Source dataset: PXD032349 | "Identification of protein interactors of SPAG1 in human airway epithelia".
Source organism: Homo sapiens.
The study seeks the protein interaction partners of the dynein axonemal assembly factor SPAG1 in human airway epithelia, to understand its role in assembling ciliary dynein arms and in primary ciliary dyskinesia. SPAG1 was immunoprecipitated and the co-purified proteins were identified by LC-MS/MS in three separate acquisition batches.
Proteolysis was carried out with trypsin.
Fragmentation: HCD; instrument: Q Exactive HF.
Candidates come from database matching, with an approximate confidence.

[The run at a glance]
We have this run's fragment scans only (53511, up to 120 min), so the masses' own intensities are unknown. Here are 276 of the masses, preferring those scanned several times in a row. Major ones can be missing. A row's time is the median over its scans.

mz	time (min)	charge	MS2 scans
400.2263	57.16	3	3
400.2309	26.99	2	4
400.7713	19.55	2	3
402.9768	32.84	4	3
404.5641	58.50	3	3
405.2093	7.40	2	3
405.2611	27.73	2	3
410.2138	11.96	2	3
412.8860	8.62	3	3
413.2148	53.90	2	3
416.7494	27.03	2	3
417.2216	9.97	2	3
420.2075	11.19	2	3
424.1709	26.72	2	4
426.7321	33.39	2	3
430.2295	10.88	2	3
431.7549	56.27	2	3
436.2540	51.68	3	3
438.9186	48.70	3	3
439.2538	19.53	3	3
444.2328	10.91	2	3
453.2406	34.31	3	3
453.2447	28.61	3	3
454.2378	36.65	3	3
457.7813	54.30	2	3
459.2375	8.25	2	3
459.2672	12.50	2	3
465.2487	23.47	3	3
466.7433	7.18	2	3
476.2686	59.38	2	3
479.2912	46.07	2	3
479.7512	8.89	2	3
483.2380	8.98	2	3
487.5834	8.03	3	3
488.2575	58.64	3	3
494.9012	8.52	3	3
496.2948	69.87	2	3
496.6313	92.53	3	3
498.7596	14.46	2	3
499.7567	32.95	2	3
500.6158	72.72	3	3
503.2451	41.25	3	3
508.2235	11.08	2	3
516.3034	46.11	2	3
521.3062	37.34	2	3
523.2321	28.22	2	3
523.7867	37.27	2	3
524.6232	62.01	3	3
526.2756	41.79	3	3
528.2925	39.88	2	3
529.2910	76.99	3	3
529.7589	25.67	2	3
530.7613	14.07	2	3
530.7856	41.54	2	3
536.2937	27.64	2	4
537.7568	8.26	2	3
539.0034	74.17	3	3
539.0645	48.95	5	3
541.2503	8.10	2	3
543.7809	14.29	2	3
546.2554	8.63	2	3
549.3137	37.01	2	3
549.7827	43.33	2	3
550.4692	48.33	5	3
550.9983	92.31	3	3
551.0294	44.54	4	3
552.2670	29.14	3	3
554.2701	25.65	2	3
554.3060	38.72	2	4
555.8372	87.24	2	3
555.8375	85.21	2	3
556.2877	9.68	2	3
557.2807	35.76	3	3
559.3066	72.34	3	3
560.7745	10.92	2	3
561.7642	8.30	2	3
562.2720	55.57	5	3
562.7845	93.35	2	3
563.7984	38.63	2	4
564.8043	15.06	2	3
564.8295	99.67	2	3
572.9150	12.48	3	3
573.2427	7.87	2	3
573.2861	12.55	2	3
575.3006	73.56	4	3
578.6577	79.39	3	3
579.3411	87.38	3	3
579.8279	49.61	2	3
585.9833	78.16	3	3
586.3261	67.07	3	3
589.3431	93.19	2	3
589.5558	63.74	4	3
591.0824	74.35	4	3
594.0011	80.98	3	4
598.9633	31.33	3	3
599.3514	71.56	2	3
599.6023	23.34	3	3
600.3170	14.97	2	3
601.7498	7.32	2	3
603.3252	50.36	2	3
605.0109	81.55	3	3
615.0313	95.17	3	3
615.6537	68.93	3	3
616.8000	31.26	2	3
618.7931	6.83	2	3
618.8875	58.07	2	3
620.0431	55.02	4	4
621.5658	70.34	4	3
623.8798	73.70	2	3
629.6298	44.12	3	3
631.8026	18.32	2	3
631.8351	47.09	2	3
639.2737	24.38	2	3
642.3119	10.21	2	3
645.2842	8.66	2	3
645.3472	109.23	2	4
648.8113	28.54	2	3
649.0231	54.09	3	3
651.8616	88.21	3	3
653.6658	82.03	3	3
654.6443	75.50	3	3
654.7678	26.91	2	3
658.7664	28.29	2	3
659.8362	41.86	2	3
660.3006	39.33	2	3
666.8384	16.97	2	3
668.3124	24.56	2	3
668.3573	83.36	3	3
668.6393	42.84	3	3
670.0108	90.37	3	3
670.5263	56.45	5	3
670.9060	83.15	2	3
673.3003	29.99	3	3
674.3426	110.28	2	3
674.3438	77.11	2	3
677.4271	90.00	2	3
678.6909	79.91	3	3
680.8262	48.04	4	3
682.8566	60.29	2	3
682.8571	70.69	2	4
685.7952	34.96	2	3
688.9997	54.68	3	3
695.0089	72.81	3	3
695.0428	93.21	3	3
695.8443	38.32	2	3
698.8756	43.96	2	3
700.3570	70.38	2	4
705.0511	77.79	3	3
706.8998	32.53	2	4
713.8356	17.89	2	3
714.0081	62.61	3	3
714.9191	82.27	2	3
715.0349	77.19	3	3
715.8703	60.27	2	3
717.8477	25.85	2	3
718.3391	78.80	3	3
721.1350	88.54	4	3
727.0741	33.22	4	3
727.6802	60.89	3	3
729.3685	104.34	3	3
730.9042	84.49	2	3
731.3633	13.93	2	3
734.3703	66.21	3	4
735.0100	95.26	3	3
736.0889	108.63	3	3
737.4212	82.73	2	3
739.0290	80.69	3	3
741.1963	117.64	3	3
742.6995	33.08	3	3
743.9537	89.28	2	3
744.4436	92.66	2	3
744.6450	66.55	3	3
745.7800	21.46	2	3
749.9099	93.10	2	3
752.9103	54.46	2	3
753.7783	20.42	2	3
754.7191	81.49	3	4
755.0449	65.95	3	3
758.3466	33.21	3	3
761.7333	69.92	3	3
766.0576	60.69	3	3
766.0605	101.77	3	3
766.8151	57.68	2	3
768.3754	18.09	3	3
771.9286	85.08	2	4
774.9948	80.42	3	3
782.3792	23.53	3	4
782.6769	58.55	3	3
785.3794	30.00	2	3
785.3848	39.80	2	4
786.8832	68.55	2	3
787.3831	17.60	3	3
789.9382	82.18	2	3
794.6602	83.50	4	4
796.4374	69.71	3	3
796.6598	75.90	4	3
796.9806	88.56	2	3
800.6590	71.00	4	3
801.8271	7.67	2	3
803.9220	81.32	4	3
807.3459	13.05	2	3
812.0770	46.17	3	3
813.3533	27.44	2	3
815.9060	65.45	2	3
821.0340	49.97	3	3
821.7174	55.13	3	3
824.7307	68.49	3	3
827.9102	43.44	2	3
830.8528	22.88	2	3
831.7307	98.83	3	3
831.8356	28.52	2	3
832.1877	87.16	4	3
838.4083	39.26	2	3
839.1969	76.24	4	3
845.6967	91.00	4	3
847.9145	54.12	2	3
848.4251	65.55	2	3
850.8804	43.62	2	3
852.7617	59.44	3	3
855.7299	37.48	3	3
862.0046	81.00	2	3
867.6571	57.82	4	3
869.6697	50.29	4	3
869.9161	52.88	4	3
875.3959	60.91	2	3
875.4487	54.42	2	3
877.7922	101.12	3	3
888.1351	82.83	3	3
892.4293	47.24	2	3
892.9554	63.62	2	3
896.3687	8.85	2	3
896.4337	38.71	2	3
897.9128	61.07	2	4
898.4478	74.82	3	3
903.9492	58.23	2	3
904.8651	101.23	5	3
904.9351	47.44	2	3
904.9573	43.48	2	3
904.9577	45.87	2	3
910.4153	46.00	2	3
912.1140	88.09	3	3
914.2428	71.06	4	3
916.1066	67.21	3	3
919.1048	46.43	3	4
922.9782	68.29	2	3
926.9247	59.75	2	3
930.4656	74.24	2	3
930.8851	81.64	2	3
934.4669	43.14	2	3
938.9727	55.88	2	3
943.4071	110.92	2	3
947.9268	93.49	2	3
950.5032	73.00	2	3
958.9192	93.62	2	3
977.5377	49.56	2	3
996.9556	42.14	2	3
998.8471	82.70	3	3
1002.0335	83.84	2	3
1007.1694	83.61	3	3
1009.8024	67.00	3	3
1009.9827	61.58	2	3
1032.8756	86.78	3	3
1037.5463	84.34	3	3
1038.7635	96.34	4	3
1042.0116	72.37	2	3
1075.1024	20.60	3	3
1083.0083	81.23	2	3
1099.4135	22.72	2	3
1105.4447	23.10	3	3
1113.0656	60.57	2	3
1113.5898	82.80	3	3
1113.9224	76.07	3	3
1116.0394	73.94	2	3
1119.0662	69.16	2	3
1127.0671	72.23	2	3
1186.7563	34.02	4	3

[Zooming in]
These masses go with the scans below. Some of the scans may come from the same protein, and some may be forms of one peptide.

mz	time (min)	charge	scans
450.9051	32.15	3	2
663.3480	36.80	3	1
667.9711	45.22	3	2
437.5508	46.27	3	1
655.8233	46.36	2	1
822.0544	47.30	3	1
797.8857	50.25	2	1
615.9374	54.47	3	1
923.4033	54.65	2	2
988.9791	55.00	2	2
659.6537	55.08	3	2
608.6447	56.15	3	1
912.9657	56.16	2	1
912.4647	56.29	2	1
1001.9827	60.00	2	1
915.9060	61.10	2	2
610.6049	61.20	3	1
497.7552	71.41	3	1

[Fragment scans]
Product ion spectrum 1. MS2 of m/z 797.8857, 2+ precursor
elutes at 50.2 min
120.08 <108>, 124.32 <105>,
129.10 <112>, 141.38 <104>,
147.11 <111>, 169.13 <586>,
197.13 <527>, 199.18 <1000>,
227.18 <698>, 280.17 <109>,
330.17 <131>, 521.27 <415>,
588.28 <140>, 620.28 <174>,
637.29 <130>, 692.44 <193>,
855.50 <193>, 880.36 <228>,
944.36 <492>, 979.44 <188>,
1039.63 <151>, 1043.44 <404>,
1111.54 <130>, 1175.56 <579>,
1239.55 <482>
What it could be:
1. LLEPVVC[+57.0215]M[+15.9949]SDM[+15.9949]LR: 90%
Source protein: Vacuolar protein sorting-associated protein 4A (VPS4A, Q9UN37)
Explained peaks: {"169.13": "int(PV-28)", "197.13": "int(PV)", "199.18": "a2", "227.18": "b2", "620.28": "y10^2", "637.29": "y5", "880.36": "y7-64", "944.36": "y7", "1043.44": "y8", "1175.56": "y10-64", "1239.55": "y10"}

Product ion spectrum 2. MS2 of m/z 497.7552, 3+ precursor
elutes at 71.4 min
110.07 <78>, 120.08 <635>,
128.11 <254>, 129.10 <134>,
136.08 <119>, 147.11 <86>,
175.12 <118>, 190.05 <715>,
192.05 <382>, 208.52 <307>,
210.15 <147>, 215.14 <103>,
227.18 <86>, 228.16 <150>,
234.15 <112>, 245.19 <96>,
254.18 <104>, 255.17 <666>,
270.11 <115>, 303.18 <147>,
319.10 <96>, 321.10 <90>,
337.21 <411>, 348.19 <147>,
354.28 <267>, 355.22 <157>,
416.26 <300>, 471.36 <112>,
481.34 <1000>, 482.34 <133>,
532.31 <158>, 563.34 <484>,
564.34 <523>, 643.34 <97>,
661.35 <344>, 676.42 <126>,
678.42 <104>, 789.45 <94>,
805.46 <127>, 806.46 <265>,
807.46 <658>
What it could be: not identified

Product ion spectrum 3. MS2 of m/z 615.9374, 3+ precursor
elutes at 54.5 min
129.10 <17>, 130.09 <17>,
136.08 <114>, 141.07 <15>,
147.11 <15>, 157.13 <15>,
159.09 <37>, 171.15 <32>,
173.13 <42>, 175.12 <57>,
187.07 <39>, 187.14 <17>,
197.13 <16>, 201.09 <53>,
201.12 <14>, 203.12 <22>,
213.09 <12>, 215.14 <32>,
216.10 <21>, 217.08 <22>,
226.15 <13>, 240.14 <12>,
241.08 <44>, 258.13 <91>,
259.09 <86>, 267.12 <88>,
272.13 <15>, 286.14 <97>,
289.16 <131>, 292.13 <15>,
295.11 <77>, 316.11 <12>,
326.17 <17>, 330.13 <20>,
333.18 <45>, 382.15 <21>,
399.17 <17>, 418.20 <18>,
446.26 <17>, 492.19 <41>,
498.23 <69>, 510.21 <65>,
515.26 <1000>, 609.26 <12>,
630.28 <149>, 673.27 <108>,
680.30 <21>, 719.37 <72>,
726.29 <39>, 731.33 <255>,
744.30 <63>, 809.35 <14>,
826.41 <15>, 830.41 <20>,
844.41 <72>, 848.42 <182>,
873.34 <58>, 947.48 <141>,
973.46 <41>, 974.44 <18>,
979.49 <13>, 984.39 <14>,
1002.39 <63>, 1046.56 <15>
What it could be:
1. M[+15.9949]FSQYAEELTDPENR: 99%
Source protein: Protein kintoun (DNAAF2, Q9NVR5)
Explained peaks: {"136.08": "immonium Y", "175.12": "y1", "187.14": "int(LT-28)", "197.13": "int(LT-18)", "201.09": "int(AE)", "213.09": "int(DP)", "215.14": "int(LT)", "216.10": "int(SQ)", "217.08": "int(TD)", "241.08": "int(EE-18)", "258.13": "y4^2", "259.09": "int(EE)", "267.12": "a2", "272.13": "y2-17", "289.16": "y2", "292.13": "int(QY)", "295.11": "b2", "330.13": "int(AEE)", "382.15": "b3", "418.20": "y3", "492.19": "b4-18", "498.23": "y4-17", "510.21": "b4", "515.26": "y4", "609.26": "b5-64", "630.28": "y5", "673.27": "b5", "680.30": "b6-64", "726.29": "b6-18", "731.33": "y6", "744.30": "b6", "809.35": "b7-64", "826.41": "y7-18", "844.41": "y7", "873.34": "b7", "973.46": "y8", "984.39": "b8-18", "1002.39": "b8"}
Probable co-eluting peptide: ADVVESWIGEK (2+), giving y1 147.11, b2 187.07, b3 286.14, y3 333.18, y4 446.26, y6 719.37, y7 848.42, y8 947.48

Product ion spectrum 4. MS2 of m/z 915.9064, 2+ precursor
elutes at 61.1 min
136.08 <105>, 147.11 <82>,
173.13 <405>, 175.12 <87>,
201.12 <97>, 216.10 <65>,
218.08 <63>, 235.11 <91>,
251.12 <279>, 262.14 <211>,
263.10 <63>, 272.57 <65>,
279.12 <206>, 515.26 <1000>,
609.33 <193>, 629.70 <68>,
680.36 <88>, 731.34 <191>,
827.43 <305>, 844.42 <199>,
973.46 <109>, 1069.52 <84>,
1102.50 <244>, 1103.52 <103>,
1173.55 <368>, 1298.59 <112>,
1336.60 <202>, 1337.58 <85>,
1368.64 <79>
What it could be:
1. MFSQYAEELTDPENR as its M+1 isotope: 99%
Source protein: Protein kintoun (DNAAF2, Q9NVR5)
Explained peaks: {"136.08": "immonium Y", "175.12": "y1", "216.10": "int(SQ)", "235.11": "int(FS)", "251.12": "a2", "279.12": "b2", "515.26": "y4", "731.34": "y6", "844.42": "y7", "973.46": "y8", "1102.50": "y9", "1336.60": "y11"}

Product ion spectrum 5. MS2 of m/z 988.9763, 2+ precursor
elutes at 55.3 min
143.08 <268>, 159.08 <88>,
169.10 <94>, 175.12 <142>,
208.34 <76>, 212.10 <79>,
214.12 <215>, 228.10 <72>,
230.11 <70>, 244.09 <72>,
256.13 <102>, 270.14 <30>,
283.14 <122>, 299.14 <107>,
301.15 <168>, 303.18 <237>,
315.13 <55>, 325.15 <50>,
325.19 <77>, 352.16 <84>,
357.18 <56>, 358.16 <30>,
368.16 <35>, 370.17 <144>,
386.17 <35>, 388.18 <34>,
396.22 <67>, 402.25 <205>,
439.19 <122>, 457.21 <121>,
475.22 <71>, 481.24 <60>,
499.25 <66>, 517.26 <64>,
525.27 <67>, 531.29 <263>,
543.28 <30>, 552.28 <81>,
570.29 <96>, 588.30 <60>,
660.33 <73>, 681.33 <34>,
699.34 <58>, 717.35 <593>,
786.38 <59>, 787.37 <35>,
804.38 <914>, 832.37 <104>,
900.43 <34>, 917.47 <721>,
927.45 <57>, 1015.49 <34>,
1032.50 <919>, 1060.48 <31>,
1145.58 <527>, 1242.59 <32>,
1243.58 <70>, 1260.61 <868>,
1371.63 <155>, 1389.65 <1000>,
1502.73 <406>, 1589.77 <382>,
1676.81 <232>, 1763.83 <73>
What it could be:
1. AAASSSLEDLDLSGEEVQR: 99%
Source protein: Protein kintoun (DNAAF2, Q9NVR5)
Explained peaks: {"143.08": "b2", "159.08": "int(AS)", "175.12": "y1", "212.10": "int(AAS-18)", "214.12": "b3", "230.11": "int(AAS)", "283.14": "b4-18", "301.15": "b4", "303.18": "y2", "357.18": "int(EVQ)", "358.16": "int(LED)", "370.17": "b5-18", "388.18": "b5", "402.25": "y3", "457.21": "b6-18", "475.22": "b6", "531.29": "y4", "570.29": "b7-18", "588.30": "b7", "660.33": "y5", "699.34": "b8-18", "786.38": "y7-18", "804.38": "y7", "832.37": "b9", "917.47": "y8", "927.45": "b10-18", "1032.50": "y9", "1060.48": "b11", "1145.58": "y10", "1242.59": "b13-18", "1243.58": "y11-17", "1260.61": "b13", "1371.63": "y12-18", "1389.65": "y12", "1502.73": "y13", "1589.77": "y14", "1676.81": "y15", "1763.83": "y16"}

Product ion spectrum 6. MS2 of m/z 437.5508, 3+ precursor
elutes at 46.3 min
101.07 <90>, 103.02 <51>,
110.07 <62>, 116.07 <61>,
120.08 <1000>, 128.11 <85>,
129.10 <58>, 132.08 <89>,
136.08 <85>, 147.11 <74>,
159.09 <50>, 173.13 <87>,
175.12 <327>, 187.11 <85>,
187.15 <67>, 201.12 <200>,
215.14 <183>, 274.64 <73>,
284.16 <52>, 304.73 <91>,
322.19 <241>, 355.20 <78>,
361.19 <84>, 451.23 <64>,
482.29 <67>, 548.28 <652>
What it could be:
1. LTSAFQDPEFR: 99%
Source protein: Protein kintoun (DNAAF2, Q9NVR5)
Explained peaks: {"101.07": "immonium Q", "120.08": "immonium F", "175.12": "y1", "187.15": "a2", "215.14": "b2", "274.64": "y4^2", "284.16": "b3-18", "322.19": "y2", "355.20": "b4-18", "451.23": "y3", "548.28": "y4"}

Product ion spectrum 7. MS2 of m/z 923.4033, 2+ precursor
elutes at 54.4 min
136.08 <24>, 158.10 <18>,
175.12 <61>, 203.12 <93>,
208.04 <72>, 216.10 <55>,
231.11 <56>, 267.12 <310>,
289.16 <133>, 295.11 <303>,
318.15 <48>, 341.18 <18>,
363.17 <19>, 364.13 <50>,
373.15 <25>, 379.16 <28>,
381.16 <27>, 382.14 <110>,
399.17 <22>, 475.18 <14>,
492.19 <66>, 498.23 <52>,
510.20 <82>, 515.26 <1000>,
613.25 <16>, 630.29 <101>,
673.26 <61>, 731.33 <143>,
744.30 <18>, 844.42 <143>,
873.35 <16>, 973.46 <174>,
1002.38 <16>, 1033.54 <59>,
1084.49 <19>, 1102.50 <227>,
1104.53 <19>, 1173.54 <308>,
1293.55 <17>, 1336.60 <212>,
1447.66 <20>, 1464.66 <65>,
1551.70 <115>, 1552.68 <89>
Same neutral mass as scan 3, in a different charge state and at about the same time. The peaks in common include scan 3's b8, y1, y2, y4, y5, y6, y7 and y8.
What it could be:
1. M[+15.9949]FSQYAEELTDPENR: 99%
Source protein: Protein kintoun (DNAAF2, Q9NVR5)
Explained peaks: {"136.08": "immonium Y", "175.12": "y1", "216.10": "int(SQ)", "231.11": "b2-64", "267.12": "a2", "289.16": "y2", "295.11": "b2", "318.15": "b3-64", "363.17": "int(FSQ)", "364.13": "b3-18", "379.16": "int(SQY)", "382.14": "b3", "492.19": "b4-18", "498.23": "y4-17", "510.20": "b4", "515.26": "y4", "630.29": "y5", "673.26": "b5", "731.33": "y6", "744.30": "b6", "844.42": "y7", "873.35": "b7", "973.46": "y8", "1002.38": "b8", "1084.49": "y9-18", "1102.50": "y9", "1173.54": "y10", "1336.60": "y11", "1464.66": "y12", "1551.70": "y13"}

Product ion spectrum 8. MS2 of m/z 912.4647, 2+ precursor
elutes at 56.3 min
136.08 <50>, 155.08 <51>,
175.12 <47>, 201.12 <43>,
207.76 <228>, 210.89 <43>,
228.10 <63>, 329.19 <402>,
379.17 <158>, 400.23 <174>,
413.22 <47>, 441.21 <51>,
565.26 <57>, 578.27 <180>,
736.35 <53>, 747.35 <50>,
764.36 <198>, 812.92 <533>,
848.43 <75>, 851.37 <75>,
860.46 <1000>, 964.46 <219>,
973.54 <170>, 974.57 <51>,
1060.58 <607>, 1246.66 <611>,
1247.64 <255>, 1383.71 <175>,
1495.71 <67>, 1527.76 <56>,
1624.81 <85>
What it could be:
1. GAAPGSHWSLPYSLAPGR: 99%
Source protein: Protein kintoun (DNAAF2, Q9NVR5)
Explained peaks: {"136.08": "immonium Y", "155.08": "int(PG)", "175.12": "y1", "201.12": "int(SL)", "329.19": "y3", "379.17": "int(PGSH)", "400.23": "y4", "441.21": "b6", "578.27": "b7", "812.92": "y15^2", "848.43": "y16^2", "851.37": "b9", "860.46": "y8", "964.46": "b10", "973.54": "y9", "1060.58": "y10", "1246.66": "y11", "1383.71": "y12", "1495.71": "b15", "1527.76": "y14", "1624.81": "y15"}

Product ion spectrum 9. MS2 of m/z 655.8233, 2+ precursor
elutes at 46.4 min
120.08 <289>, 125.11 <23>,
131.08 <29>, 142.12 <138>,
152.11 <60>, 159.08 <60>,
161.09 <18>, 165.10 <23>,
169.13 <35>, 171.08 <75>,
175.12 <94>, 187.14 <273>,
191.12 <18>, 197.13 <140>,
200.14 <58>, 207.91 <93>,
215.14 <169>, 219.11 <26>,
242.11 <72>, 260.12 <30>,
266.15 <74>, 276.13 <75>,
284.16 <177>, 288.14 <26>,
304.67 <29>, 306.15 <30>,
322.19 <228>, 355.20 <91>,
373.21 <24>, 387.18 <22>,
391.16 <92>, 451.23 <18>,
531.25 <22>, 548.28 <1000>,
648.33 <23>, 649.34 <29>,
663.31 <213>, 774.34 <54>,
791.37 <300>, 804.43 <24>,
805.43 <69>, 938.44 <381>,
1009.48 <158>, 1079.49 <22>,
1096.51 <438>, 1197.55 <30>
The same neutral mass as scan 6, at another charge and at about the same time. The peaks in common include scan 6's b2, y1, y2, y3 and y4.
What it could be:
1. LTSAFQDPEFR: 99%
Source protein: Protein kintoun (DNAAF2, Q9NVR5)
Explained peaks: {"120.08": "immonium F", "131.08": "int(SA-28)", "159.08": "int(SA)", "175.12": "y1", "187.14": "a2", "191.12": "int(AF-28)", "197.13": "b2-18", "215.14": "b2", "219.11": "int(AF)", "242.11": "int(TSA-18)", "260.12": "int(TSA)", "276.13": "int(FQ)", "284.16": "b3-18", "288.14": "int(SAF-18)", "306.15": "int(SAF)", "322.19": "y2", "355.20": "b4-18", "373.21": "b4", "387.18": "y6-18^2", "391.16": "int(FQD)", "451.23": "y3", "531.25": "y4-17", "548.28": "y4", "648.33": "b6", "663.31": "y5", "774.34": "y6-17", "791.37": "y6", "938.44": "y7", "1009.48": "y8", "1079.49": "y9-17", "1096.51": "y9", "1197.55": "y10"}

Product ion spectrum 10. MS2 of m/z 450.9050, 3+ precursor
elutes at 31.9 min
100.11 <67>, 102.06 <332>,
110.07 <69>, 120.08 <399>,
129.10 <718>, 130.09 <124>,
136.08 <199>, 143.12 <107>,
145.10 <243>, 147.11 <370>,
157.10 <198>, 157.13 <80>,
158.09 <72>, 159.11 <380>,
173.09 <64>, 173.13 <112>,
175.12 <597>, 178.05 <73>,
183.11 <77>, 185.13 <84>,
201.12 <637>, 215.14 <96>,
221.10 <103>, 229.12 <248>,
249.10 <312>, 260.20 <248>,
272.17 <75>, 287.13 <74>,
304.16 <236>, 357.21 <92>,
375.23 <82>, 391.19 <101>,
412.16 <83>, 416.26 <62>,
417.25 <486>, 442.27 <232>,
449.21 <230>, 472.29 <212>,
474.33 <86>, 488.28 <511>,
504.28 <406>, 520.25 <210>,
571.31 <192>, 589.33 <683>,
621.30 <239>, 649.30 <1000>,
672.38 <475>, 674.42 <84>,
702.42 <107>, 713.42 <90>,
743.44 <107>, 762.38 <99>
What it could be:
1. RYEAEITALER: 99%
Source protein: Protein kintoun (DNAAF2, Q9NVR5)
Explained peaks: {"102.06": "immonium E", "136.08": "immonium Y", "158.09": "y1-17", "175.12": "y1", "287.13": "y2-17", "304.16": "y2", "417.25": "y3", "449.21": "b3", "488.28": "y4", "520.25": "b4", "589.33": "y5", "621.30": "a5", "649.30": "b5", "702.42": "y6", "762.38": "b6"}

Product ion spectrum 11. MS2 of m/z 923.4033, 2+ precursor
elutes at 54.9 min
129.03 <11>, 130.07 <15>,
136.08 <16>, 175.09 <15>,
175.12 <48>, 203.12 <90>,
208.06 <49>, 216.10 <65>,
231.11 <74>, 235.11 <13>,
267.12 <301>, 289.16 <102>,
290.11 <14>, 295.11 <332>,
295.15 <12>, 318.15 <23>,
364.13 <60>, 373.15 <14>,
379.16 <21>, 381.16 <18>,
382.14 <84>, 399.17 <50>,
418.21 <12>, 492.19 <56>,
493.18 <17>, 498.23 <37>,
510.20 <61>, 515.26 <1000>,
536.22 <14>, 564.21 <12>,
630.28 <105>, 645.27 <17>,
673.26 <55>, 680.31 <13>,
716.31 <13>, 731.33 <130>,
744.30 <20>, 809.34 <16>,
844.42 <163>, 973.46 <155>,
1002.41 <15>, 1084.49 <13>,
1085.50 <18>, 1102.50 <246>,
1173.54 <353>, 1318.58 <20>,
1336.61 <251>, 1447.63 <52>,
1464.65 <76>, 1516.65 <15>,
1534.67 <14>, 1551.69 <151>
The same precursor as scan 7. Shared peaks include that scan's y6, y7, y8, y9, y10, y11, y12 and y13.
What it could be:
1. M[+15.9949]FSQYAEELTDPENR: 99%
Source protein: Protein kintoun (DNAAF2, Q9NVR5)
Explained peaks: {"136.08": "immonium Y", "175.12": "y1", "216.10": "int(SQ)", "231.11": "b2-64", "235.11": "int(FS)", "267.12": "a2", "289.16": "y2", "295.11": "b2", "318.15": "b3-64", "364.13": "b3-18", "379.16": "int(SQY)", "382.14": "b3", "418.21": "y3", "492.19": "b4-18", "493.18": "b4-17", "498.23": "y4-17", "510.20": "b4", "515.26": "y4", "630.28": "y5", "673.26": "b5", "680.31": "b6-64", "716.31": "a6", "731.33": "y6", "744.30": "b6", "844.42": "y7", "973.46": "y8", "1084.49": "y9-18", "1102.50": "y9", "1173.54": "y10", "1318.58": "y11-18", "1336.61": "y11", "1447.63": "y12-17", "1464.65": "y12", "1534.67": "y13-17", "1551.69": "y13"}

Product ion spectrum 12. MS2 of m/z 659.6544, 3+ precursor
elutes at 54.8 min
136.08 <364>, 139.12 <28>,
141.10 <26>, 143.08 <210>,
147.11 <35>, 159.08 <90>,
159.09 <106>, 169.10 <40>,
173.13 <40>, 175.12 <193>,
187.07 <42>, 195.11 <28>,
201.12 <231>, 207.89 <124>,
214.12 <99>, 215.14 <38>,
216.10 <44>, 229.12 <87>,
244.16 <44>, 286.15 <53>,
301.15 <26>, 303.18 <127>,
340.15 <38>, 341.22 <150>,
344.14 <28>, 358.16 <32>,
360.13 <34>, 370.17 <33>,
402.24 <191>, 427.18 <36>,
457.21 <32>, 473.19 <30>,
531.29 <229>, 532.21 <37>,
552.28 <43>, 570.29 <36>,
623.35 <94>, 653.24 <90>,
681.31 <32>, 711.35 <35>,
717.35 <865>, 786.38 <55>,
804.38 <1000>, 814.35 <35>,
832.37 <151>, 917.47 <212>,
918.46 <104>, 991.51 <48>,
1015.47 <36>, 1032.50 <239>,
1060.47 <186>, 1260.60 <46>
The same neutral mass as scan 5, in a different charge state and at about the same time. The peaks in common include scan 5's b13, y1, y2, y3, y4, y7, y8 and y9.
What it could be:
1. AAASSSLEDLDLSGEEVQR: 99%
Source protein: Protein kintoun (DNAAF2, Q9NVR5)
Explained peaks: {"143.08": "b2", "159.08": "int(AS)", "173.13": "int(SL-28)", "175.12": "y1", "187.07": "int(GE)", "201.12": "int(SL)", "214.12": "b3", "229.12": "int(DL)", "286.15": "y2-17", "301.15": "b4", "303.18": "y2", "340.15": "int(LED-18)", "358.16": "int(LED)", "370.17": "b5-18", "402.24": "y3", "457.21": "b6-18", "473.19": "int(EDLD)", "531.29": "y4", "570.29": "b7-18", "786.38": "y7-18", "804.38": "y7", "814.35": "b9-18", "832.37": "b9", "917.47": "y8", "1015.47": "y9-17", "1032.50": "y9", "1060.47": "b11", "1260.60": "b13"}

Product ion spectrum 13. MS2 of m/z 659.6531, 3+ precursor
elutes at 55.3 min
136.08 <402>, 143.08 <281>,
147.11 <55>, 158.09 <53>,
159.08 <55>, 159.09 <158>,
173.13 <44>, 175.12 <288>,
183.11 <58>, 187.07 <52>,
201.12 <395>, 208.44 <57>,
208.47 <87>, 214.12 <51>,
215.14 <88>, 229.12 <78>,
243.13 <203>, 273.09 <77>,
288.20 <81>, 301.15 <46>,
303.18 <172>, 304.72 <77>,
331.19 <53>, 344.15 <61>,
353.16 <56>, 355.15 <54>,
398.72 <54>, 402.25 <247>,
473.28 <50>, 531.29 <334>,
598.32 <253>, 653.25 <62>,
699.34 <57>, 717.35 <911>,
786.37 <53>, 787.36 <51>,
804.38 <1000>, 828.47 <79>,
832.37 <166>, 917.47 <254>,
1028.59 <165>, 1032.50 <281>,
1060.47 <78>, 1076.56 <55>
The same neutral mass as scan 5, at another charge and at about the same time. The peaks in common include that scan's b11, y1, y2, y3, y4, y7, y8 and y9.
What it could be:
1. AAASSSLEDLDLSGEEVQR: 99%
Source protein: Protein kintoun (DNAAF2, Q9NVR5)
Explained peaks: {"143.08": "b2", "158.09": "y1-17", "159.08": "int(AS)", "173.13": "int(SL-28)", "175.12": "y1", "183.11": "int(SL-18)", "187.07": "int(GE)", "201.12": "int(SL)", "214.12": "b3", "215.14": "int(LE-28)", "229.12": "int(DL)", "243.13": "int(LE)", "301.15": "b4", "303.18": "y2", "344.15": "int(DLD)", "402.25": "y3", "531.29": "y4", "786.37": "y7-18", "787.36": "y7-17", "804.38": "y7", "832.37": "b9", "917.47": "y8", "1032.50": "y9", "1060.47": "b11"}

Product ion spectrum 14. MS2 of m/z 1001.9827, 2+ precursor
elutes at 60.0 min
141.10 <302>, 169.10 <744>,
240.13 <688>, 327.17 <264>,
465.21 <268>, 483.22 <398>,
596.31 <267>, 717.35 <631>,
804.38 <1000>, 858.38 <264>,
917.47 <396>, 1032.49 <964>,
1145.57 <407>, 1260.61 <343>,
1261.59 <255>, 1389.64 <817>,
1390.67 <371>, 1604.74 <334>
Against scan 12, this peptide measures about 26.01 Da heavier. The peaks in common include scan 12's y7, y8 and y9. Shifted by that mass: scan 12's b2 to 169.10, b3 to 240.13, b4 to 327.17, b9 to 858.38.
What it could be:
1. [+26.0157]-AAASSSLEDLDLSGEEVQR: 90%
Source protein: Protein kintoun (DNAAF2, Q9NVR5)
Explained peaks: {"141.10": "a2", "169.10": "b2", "240.13": "b3", "327.17": "b4", "483.22": "b6-18", "596.31": "b7-18", "717.35": "y6", "804.38": "y7", "858.38": "b9", "917.47": "y8", "1032.49": "y9", "1145.57": "y10", "1260.61": "y11", "1389.64": "y12"}

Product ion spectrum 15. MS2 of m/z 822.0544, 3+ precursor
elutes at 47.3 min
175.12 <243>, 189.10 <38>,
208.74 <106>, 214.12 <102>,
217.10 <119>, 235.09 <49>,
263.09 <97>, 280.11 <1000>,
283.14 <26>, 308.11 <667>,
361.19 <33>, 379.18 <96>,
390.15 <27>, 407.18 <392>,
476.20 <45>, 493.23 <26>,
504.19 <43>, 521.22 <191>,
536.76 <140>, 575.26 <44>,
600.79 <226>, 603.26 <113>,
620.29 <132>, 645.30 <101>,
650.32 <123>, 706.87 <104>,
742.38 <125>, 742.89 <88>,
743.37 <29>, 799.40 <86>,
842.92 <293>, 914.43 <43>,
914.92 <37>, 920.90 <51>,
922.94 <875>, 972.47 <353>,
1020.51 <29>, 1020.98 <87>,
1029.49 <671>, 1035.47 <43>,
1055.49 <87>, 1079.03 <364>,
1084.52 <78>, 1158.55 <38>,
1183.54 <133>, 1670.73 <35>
What it could be:
1. C[+57.0215]FVNVC[+57.0215]SNALVGAPSSRPGSGGDR: 99%
Source protein: Protein kintoun (DNAAF2, Q9NVR5)
Explained peaks: {"175.12": "y1", "214.12": "int(VN)", "280.11": "a2", "308.11": "b2", "361.19": "int(FVN)", "379.18": "a3", "407.18": "b3", "493.23": "a4", "504.19": "b4-17", "521.22": "b4", "536.76": "y11^2", "600.79": "y13^2", "603.26": "b5-17", "620.29": "b5", "645.30": "y7", "650.32": "y14^2", "706.87": "y15^2", "799.40": "y17^2", "842.92": "y18^2", "922.94": "y19^2", "972.47": "y20^2", "1020.98": "y21-17^2", "1029.49": "y21^2", "1055.49": "y11-17", "1079.03": "y22^2", "1183.54": "y13-17"}

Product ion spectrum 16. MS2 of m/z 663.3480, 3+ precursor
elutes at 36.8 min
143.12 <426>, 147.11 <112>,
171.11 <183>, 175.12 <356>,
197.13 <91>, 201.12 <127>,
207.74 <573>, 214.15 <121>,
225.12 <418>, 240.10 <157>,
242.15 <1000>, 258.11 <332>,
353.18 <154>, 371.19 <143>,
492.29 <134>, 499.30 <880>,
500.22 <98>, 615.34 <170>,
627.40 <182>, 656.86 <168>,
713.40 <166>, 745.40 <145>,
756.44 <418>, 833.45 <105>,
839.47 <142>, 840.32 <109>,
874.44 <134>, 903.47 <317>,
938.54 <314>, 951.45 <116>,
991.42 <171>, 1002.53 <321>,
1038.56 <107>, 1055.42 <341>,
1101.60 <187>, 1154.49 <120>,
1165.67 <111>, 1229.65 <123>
What it could be:
1. LQEQLM[+15.9949]GAVVM[+15.9949]EKPNIR: 99%
Source protein: Vacuolar protein sorting-associated protein 4A (VPS4A, Q9UN37)
Explained peaks: {"143.12": "int(AV-28)", "171.11": "int(AV)", "175.12": "y1", "214.15": "a2", "225.12": "b2-17", "240.10": "int(QE-18)", "242.15": "b2", "258.11": "int(QE)", "353.18": "b3-18", "371.19": "b3", "499.30": "y4", "615.34": "y11^2", "627.40": "y5", "713.40": "y13-64^2", "745.40": "y13^2", "756.44": "y6", "839.47": "y7-64", "903.47": "y7", "938.54": "y8-64", "1002.53": "y8", "1101.60": "y9", "1165.67": "y11-64", "1229.65": "y11"}

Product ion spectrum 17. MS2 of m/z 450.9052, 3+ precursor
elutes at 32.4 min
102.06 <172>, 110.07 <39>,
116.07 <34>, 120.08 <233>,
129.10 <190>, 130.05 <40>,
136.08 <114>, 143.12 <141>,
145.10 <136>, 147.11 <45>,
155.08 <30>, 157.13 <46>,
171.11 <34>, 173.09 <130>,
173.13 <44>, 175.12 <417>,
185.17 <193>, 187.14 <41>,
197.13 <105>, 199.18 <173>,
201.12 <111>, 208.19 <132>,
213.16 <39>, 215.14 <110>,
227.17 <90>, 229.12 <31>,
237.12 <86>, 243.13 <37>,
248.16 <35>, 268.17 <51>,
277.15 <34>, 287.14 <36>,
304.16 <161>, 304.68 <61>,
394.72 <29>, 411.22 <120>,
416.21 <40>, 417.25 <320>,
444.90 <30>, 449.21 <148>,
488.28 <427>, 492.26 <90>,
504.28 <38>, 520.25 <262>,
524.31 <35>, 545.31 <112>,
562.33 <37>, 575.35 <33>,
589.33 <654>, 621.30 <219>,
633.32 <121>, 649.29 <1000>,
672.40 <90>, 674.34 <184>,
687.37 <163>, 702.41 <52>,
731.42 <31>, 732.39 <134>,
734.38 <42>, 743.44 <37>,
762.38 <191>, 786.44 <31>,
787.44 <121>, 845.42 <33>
The same precursor as scan 10. Recurring here: that scan's b5, b6, y1, y2, y3, y4, y5 and y6.
What it could be:
1. RYEAEITALER: 99%
Source protein: Protein kintoun (DNAAF2, Q9NVR5)
Explained peaks: {"102.06": "immonium E", "136.08": "immonium Y", "145.10": "int(TA-28)", "155.08": "int(TA-18)", "173.09": "int(TA)", "175.12": "y1", "187.14": "int(IT-28)", "197.13": "int(IT-18)", "215.14": "int(IT)", "243.13": "int(EI)", "287.14": "y2-17", "304.16": "y2", "417.25": "y3", "444.90": "precursor-18^3", "449.21": "b3", "488.28": "y4", "492.26": "a4", "520.25": "b4", "589.33": "y5", "621.30": "a5", "649.29": "b5", "702.41": "y6", "734.38": "a6", "762.38": "b6", "845.42": "b7-18"}

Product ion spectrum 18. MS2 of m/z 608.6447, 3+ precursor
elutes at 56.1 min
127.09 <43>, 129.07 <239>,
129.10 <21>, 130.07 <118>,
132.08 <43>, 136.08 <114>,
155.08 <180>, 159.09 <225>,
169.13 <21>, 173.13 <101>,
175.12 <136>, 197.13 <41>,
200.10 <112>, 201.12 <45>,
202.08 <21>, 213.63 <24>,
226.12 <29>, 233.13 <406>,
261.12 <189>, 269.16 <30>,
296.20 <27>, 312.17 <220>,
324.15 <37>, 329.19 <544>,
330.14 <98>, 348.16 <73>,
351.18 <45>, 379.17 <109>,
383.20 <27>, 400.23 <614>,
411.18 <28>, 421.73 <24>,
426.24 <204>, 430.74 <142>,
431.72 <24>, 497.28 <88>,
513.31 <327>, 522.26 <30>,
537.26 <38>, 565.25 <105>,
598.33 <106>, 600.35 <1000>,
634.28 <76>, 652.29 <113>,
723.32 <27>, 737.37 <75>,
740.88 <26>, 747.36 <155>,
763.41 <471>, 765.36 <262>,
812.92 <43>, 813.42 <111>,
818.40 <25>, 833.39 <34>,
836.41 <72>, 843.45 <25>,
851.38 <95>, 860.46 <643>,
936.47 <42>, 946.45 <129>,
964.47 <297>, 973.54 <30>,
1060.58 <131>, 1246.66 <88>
The same neutral mass as scan 8, at another charge and at about the same time. The peaks in common include scan 8's y1, y3, y4, y8, y9, y10, y11 and y15^2.
What it could be:
1. GAAPGSHWSLPYSLAPGR: 99%
Source protein: Protein kintoun (DNAAF2, Q9NVR5)
Explained peaks: {"127.09": "int(PG-28)", "129.07": "b2", "136.08": "immonium Y", "155.08": "int(PG)", "159.09": "immonium W", "173.13": "int(SL-28)", "175.12": "y1", "200.10": "b3", "201.12": "int(SL)", "226.12": "int(APG)", "233.13": "int(PY-28)", "261.12": "int(PY)", "312.17": "y3-17", "324.15": "int(HW)", "329.19": "y3", "330.14": "int(PYS-18)", "348.16": "int(PYS)", "379.17": "int(PGSH)", "400.23": "y4", "411.18": "int(SHW)", "421.73": "y8-18^2", "430.74": "y8^2", "513.31": "y5", "522.26": "b11-18^2", "565.25": "int(PGSHW)", "600.35": "y6", "652.29": "int(PGSHWS)", "763.41": "y7", "812.92": "y15^2", "843.45": "y8-17", "851.38": "b9", "860.46": "y8", "936.47": "a10", "946.45": "b10-18", "964.47": "b10", "973.54": "y9", "1060.58": "y10", "1246.66": "y11"}

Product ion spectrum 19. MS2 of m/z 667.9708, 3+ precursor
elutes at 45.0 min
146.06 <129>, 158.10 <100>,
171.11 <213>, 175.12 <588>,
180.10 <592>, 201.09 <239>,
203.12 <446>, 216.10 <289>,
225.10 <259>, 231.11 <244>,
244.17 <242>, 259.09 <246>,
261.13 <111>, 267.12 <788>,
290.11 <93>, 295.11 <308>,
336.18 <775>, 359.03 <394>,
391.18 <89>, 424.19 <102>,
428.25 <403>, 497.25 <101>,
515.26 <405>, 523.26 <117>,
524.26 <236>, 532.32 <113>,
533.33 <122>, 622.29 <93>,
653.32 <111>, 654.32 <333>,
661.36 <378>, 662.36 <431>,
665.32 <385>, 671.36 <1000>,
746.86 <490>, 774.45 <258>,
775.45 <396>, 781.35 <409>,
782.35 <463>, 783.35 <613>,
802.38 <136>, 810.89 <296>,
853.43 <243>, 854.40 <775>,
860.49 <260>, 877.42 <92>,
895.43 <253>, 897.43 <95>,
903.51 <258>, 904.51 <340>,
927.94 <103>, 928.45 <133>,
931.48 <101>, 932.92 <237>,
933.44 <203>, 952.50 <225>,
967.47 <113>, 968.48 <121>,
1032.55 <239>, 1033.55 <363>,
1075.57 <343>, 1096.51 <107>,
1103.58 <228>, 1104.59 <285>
Against scan 7, the neutral mass is about 156.10 Da heavier. Shared peaks include scan 7's b2 and y1. Moved by the same mass: scan 7's y4 to 671.36 (y5 here).
What it could be:
1. M[+15.9949]FSQYAEELTDPENRR: 90%
Source protein: Protein kintoun (DNAAF2, Q9NVR5)
Explained peaks: {"175.12": "y1", "231.11": "b2-64", "267.12": "a2", "295.11": "b2", "336.18": "y5^2", "497.25": "int(PENR)", "665.32": "y11^2", "671.36": "y5", "746.86": "y12^2", "802.38": "y13-17^2", "810.89": "y13^2", "854.40": "y14^2", "927.94": "y15^2"}

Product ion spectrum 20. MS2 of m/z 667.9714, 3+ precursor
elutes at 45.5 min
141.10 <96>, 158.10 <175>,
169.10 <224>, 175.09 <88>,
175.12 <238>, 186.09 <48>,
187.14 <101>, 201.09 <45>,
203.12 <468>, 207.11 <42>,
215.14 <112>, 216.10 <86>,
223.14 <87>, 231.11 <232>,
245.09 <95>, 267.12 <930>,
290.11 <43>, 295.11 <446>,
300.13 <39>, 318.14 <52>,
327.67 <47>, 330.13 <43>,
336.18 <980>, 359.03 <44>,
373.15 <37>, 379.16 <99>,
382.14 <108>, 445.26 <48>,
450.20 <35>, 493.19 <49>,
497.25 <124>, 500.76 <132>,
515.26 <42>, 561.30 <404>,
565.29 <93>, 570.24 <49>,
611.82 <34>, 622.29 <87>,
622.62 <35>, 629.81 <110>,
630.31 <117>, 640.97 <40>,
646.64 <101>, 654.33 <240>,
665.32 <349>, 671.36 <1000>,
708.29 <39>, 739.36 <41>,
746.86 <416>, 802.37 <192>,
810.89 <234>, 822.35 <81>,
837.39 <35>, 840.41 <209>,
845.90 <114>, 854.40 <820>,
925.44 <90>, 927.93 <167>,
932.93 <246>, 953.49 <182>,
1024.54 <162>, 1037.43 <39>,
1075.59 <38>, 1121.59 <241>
The same precursor as scan 19. The peaks in common include scan 19's b2, y1, y5, y5^2, y11^2, y12^2, y13^2 and y14^2.
What it could be:
1. M[+15.9949]FSQYAEELTDPENRR: 99%
Source protein: Protein kintoun (DNAAF2, Q9NVR5)
Explained peaks: {"175.12": "y1", "187.14": "int(LT-28)", "201.09": "int(AE)", "215.14": "int(LT)", "216.10": "int(SQ)", "223.14": "y3^2", "231.11": "b2-64", "267.12": "a2", "295.11": "b2", "318.14": "b3-64", "327.67": "y5-17^2", "330.13": "int(AEE)", "336.18": "y5^2", "379.16": "int(SQY)", "382.14": "b3", "445.26": "y3", "450.20": "int(SQYA)", "493.19": "int(YAEE)", "497.25": "int(PENR)", "500.76": "y8^2", "565.29": "y9^2", "629.81": "y10^2", "630.31": "y10^2 isotope", "646.64": "precursor-64^3", "654.33": "y5-17", "665.32": "y11^2", "671.36": "y5", "746.86": "y12^2", "802.37": "y13-17^2", "810.89": "y13^2", "854.40": "y14^2"}

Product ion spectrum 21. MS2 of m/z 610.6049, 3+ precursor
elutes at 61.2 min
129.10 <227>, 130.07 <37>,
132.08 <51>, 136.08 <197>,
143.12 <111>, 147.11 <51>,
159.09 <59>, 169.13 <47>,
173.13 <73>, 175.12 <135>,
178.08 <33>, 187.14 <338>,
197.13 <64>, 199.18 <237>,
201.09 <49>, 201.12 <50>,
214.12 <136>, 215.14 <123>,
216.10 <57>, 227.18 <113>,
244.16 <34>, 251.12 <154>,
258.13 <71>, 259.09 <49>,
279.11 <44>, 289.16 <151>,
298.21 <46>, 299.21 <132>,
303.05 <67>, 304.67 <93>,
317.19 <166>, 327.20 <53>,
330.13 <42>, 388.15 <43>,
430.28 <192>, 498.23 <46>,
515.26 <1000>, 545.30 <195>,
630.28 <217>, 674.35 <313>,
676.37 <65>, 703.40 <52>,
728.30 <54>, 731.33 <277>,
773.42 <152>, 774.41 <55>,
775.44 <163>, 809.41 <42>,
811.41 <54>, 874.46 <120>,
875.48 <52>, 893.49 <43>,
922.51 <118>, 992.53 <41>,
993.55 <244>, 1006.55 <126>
Relative to scan 3, this peptide measures about 16.00 Da lighter. Recurring here: that scan's y1, y2, y4, y4^2, y5 and y6. Moved by the same mass: scan 3's b2 to 279.11, b6 to 728.30.
What it could be:
1. MFSQYAEELTDPENR: 99%
Source protein: Protein kintoun (DNAAF2, Q9NVR5)
Explained peaks: {"136.08": "immonium Y", "175.12": "y1", "251.12": "a2", "258.13": "y4^2", "279.11": "b2", "289.16": "y2", "330.13": "int(AEE)", "498.23": "y4-17", "515.26": "y4", "630.28": "y5", "728.30": "b6", "731.33": "y6"}
Probable co-eluting peptide: GVGIISEGNETVEDIAAR (3+), giving b3 214.12, y3 317.19, b4 327.20, y4 430.28, y5 545.30, y6 674.35, y7 773.42, y8 874.46

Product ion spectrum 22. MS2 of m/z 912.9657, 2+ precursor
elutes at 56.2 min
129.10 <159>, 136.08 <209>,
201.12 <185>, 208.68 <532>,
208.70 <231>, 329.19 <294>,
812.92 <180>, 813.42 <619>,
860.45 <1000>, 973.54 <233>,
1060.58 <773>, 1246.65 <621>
What it could be:
1. GAAPGSHWSLPYSLAPGR as its M+1 isotope: 90%
Source protein: Protein kintoun (DNAAF2, Q9NVR5)
Explained peaks: {"136.08": "immonium Y", "201.12": "int(SL)", "329.19": "y3", "812.92": "y15^2", "860.45": "y8", "973.54": "y9", "1060.58": "y10", "1246.65": "y11"}

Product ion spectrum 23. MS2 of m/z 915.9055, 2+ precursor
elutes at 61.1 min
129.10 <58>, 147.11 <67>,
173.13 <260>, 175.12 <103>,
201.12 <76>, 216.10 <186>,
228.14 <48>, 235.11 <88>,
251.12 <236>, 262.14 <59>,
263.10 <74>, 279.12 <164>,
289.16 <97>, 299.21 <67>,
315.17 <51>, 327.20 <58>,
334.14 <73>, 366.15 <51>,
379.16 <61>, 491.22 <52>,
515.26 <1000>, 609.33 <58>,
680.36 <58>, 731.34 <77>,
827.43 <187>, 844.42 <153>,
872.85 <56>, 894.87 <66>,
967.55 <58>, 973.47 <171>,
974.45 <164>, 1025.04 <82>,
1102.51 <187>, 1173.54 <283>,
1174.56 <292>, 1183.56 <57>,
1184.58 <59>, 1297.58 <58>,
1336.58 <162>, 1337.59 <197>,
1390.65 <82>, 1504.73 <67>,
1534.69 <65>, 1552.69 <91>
What it could be:
1. MFSQYAEELTDPENR as its M+1 isotope: 99%
Source protein: Protein kintoun (DNAAF2, Q9NVR5)
Explained peaks: {"175.12": "y1", "216.10": "int(SQ)", "235.11": "int(FS)", "251.12": "a2", "279.12": "b2", "289.16": "y2", "366.15": "b3", "379.16": "int(SQY)", "515.26": "y4", "731.34": "y6", "844.42": "y7", "973.47": "y8", "1102.51": "y9", "1173.54": "y10", "1336.58": "y11", "1337.59": "y11 isotope", "1534.69": "y13-17"}

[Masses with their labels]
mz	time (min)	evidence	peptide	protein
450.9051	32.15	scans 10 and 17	RYEAEITALER	DNAAF2
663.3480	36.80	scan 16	LQEQLM[+15.9949]GAVVM[+15.9949]EKPNIR	VPS4A
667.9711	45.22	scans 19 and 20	M[+15.9949]FSQYAEELTDPENRR	DNAAF2
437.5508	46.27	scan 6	LTSAFQDPEFR	DNAAF2
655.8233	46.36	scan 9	LTSAFQDPEFR	DNAAF2
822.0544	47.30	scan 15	C[+57.0215]FVNVC[+57.0215]SNALVGAPSSRPGSGGDR	DNAAF2
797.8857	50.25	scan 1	LLEPVVC[+57.0215]M[+15.9949]SDM[+15.9949]LR	VPS4A
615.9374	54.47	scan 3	M[+15.9949]FSQYAEELTDPENR	DNAAF2
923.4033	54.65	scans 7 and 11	M[+15.9949]FSQYAEELTDPENR	DNAAF2
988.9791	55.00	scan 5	AAASSSLEDLDLSGEEVQR	DNAAF2
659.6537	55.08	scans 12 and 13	AAASSSLEDLDLSGEEVQR	DNAAF2
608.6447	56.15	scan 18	GAAPGSHWSLPYSLAPGR	DNAAF2
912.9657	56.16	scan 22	GAAPGSHWSLPYSLAPGR as its M+1 isotope	DNAAF2
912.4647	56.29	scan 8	GAAPGSHWSLPYSLAPGR	DNAAF2
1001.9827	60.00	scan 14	[+26.0157]-AAASSSLEDLDLSGEEVQR	DNAAF2
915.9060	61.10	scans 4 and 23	MFSQYAEELTDPENR as its M+1 isotope	DNAAF2
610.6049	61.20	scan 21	MFSQYAEELTDPENR	DNAAF2
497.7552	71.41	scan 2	no label	-

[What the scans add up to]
- Scans 1 and 16: 2 peptides of Vacuolar protein sorting-associated protein 4A (VPS4A, Q9UN37). These scans cover residues 109-125 and 397-409 of its 437 residues.
- Scans 3, 4, 5, 6, 7, 8, 9, 10, 11, 12, 13, 14, 15, 17, 18, 19, 20, 21, 22 and 23: 7 peptides of Protein kintoun (DNAAF2, Q9NVR5). These scans cover residues 4-33, 35-61 and 88-129 of its 837 residues.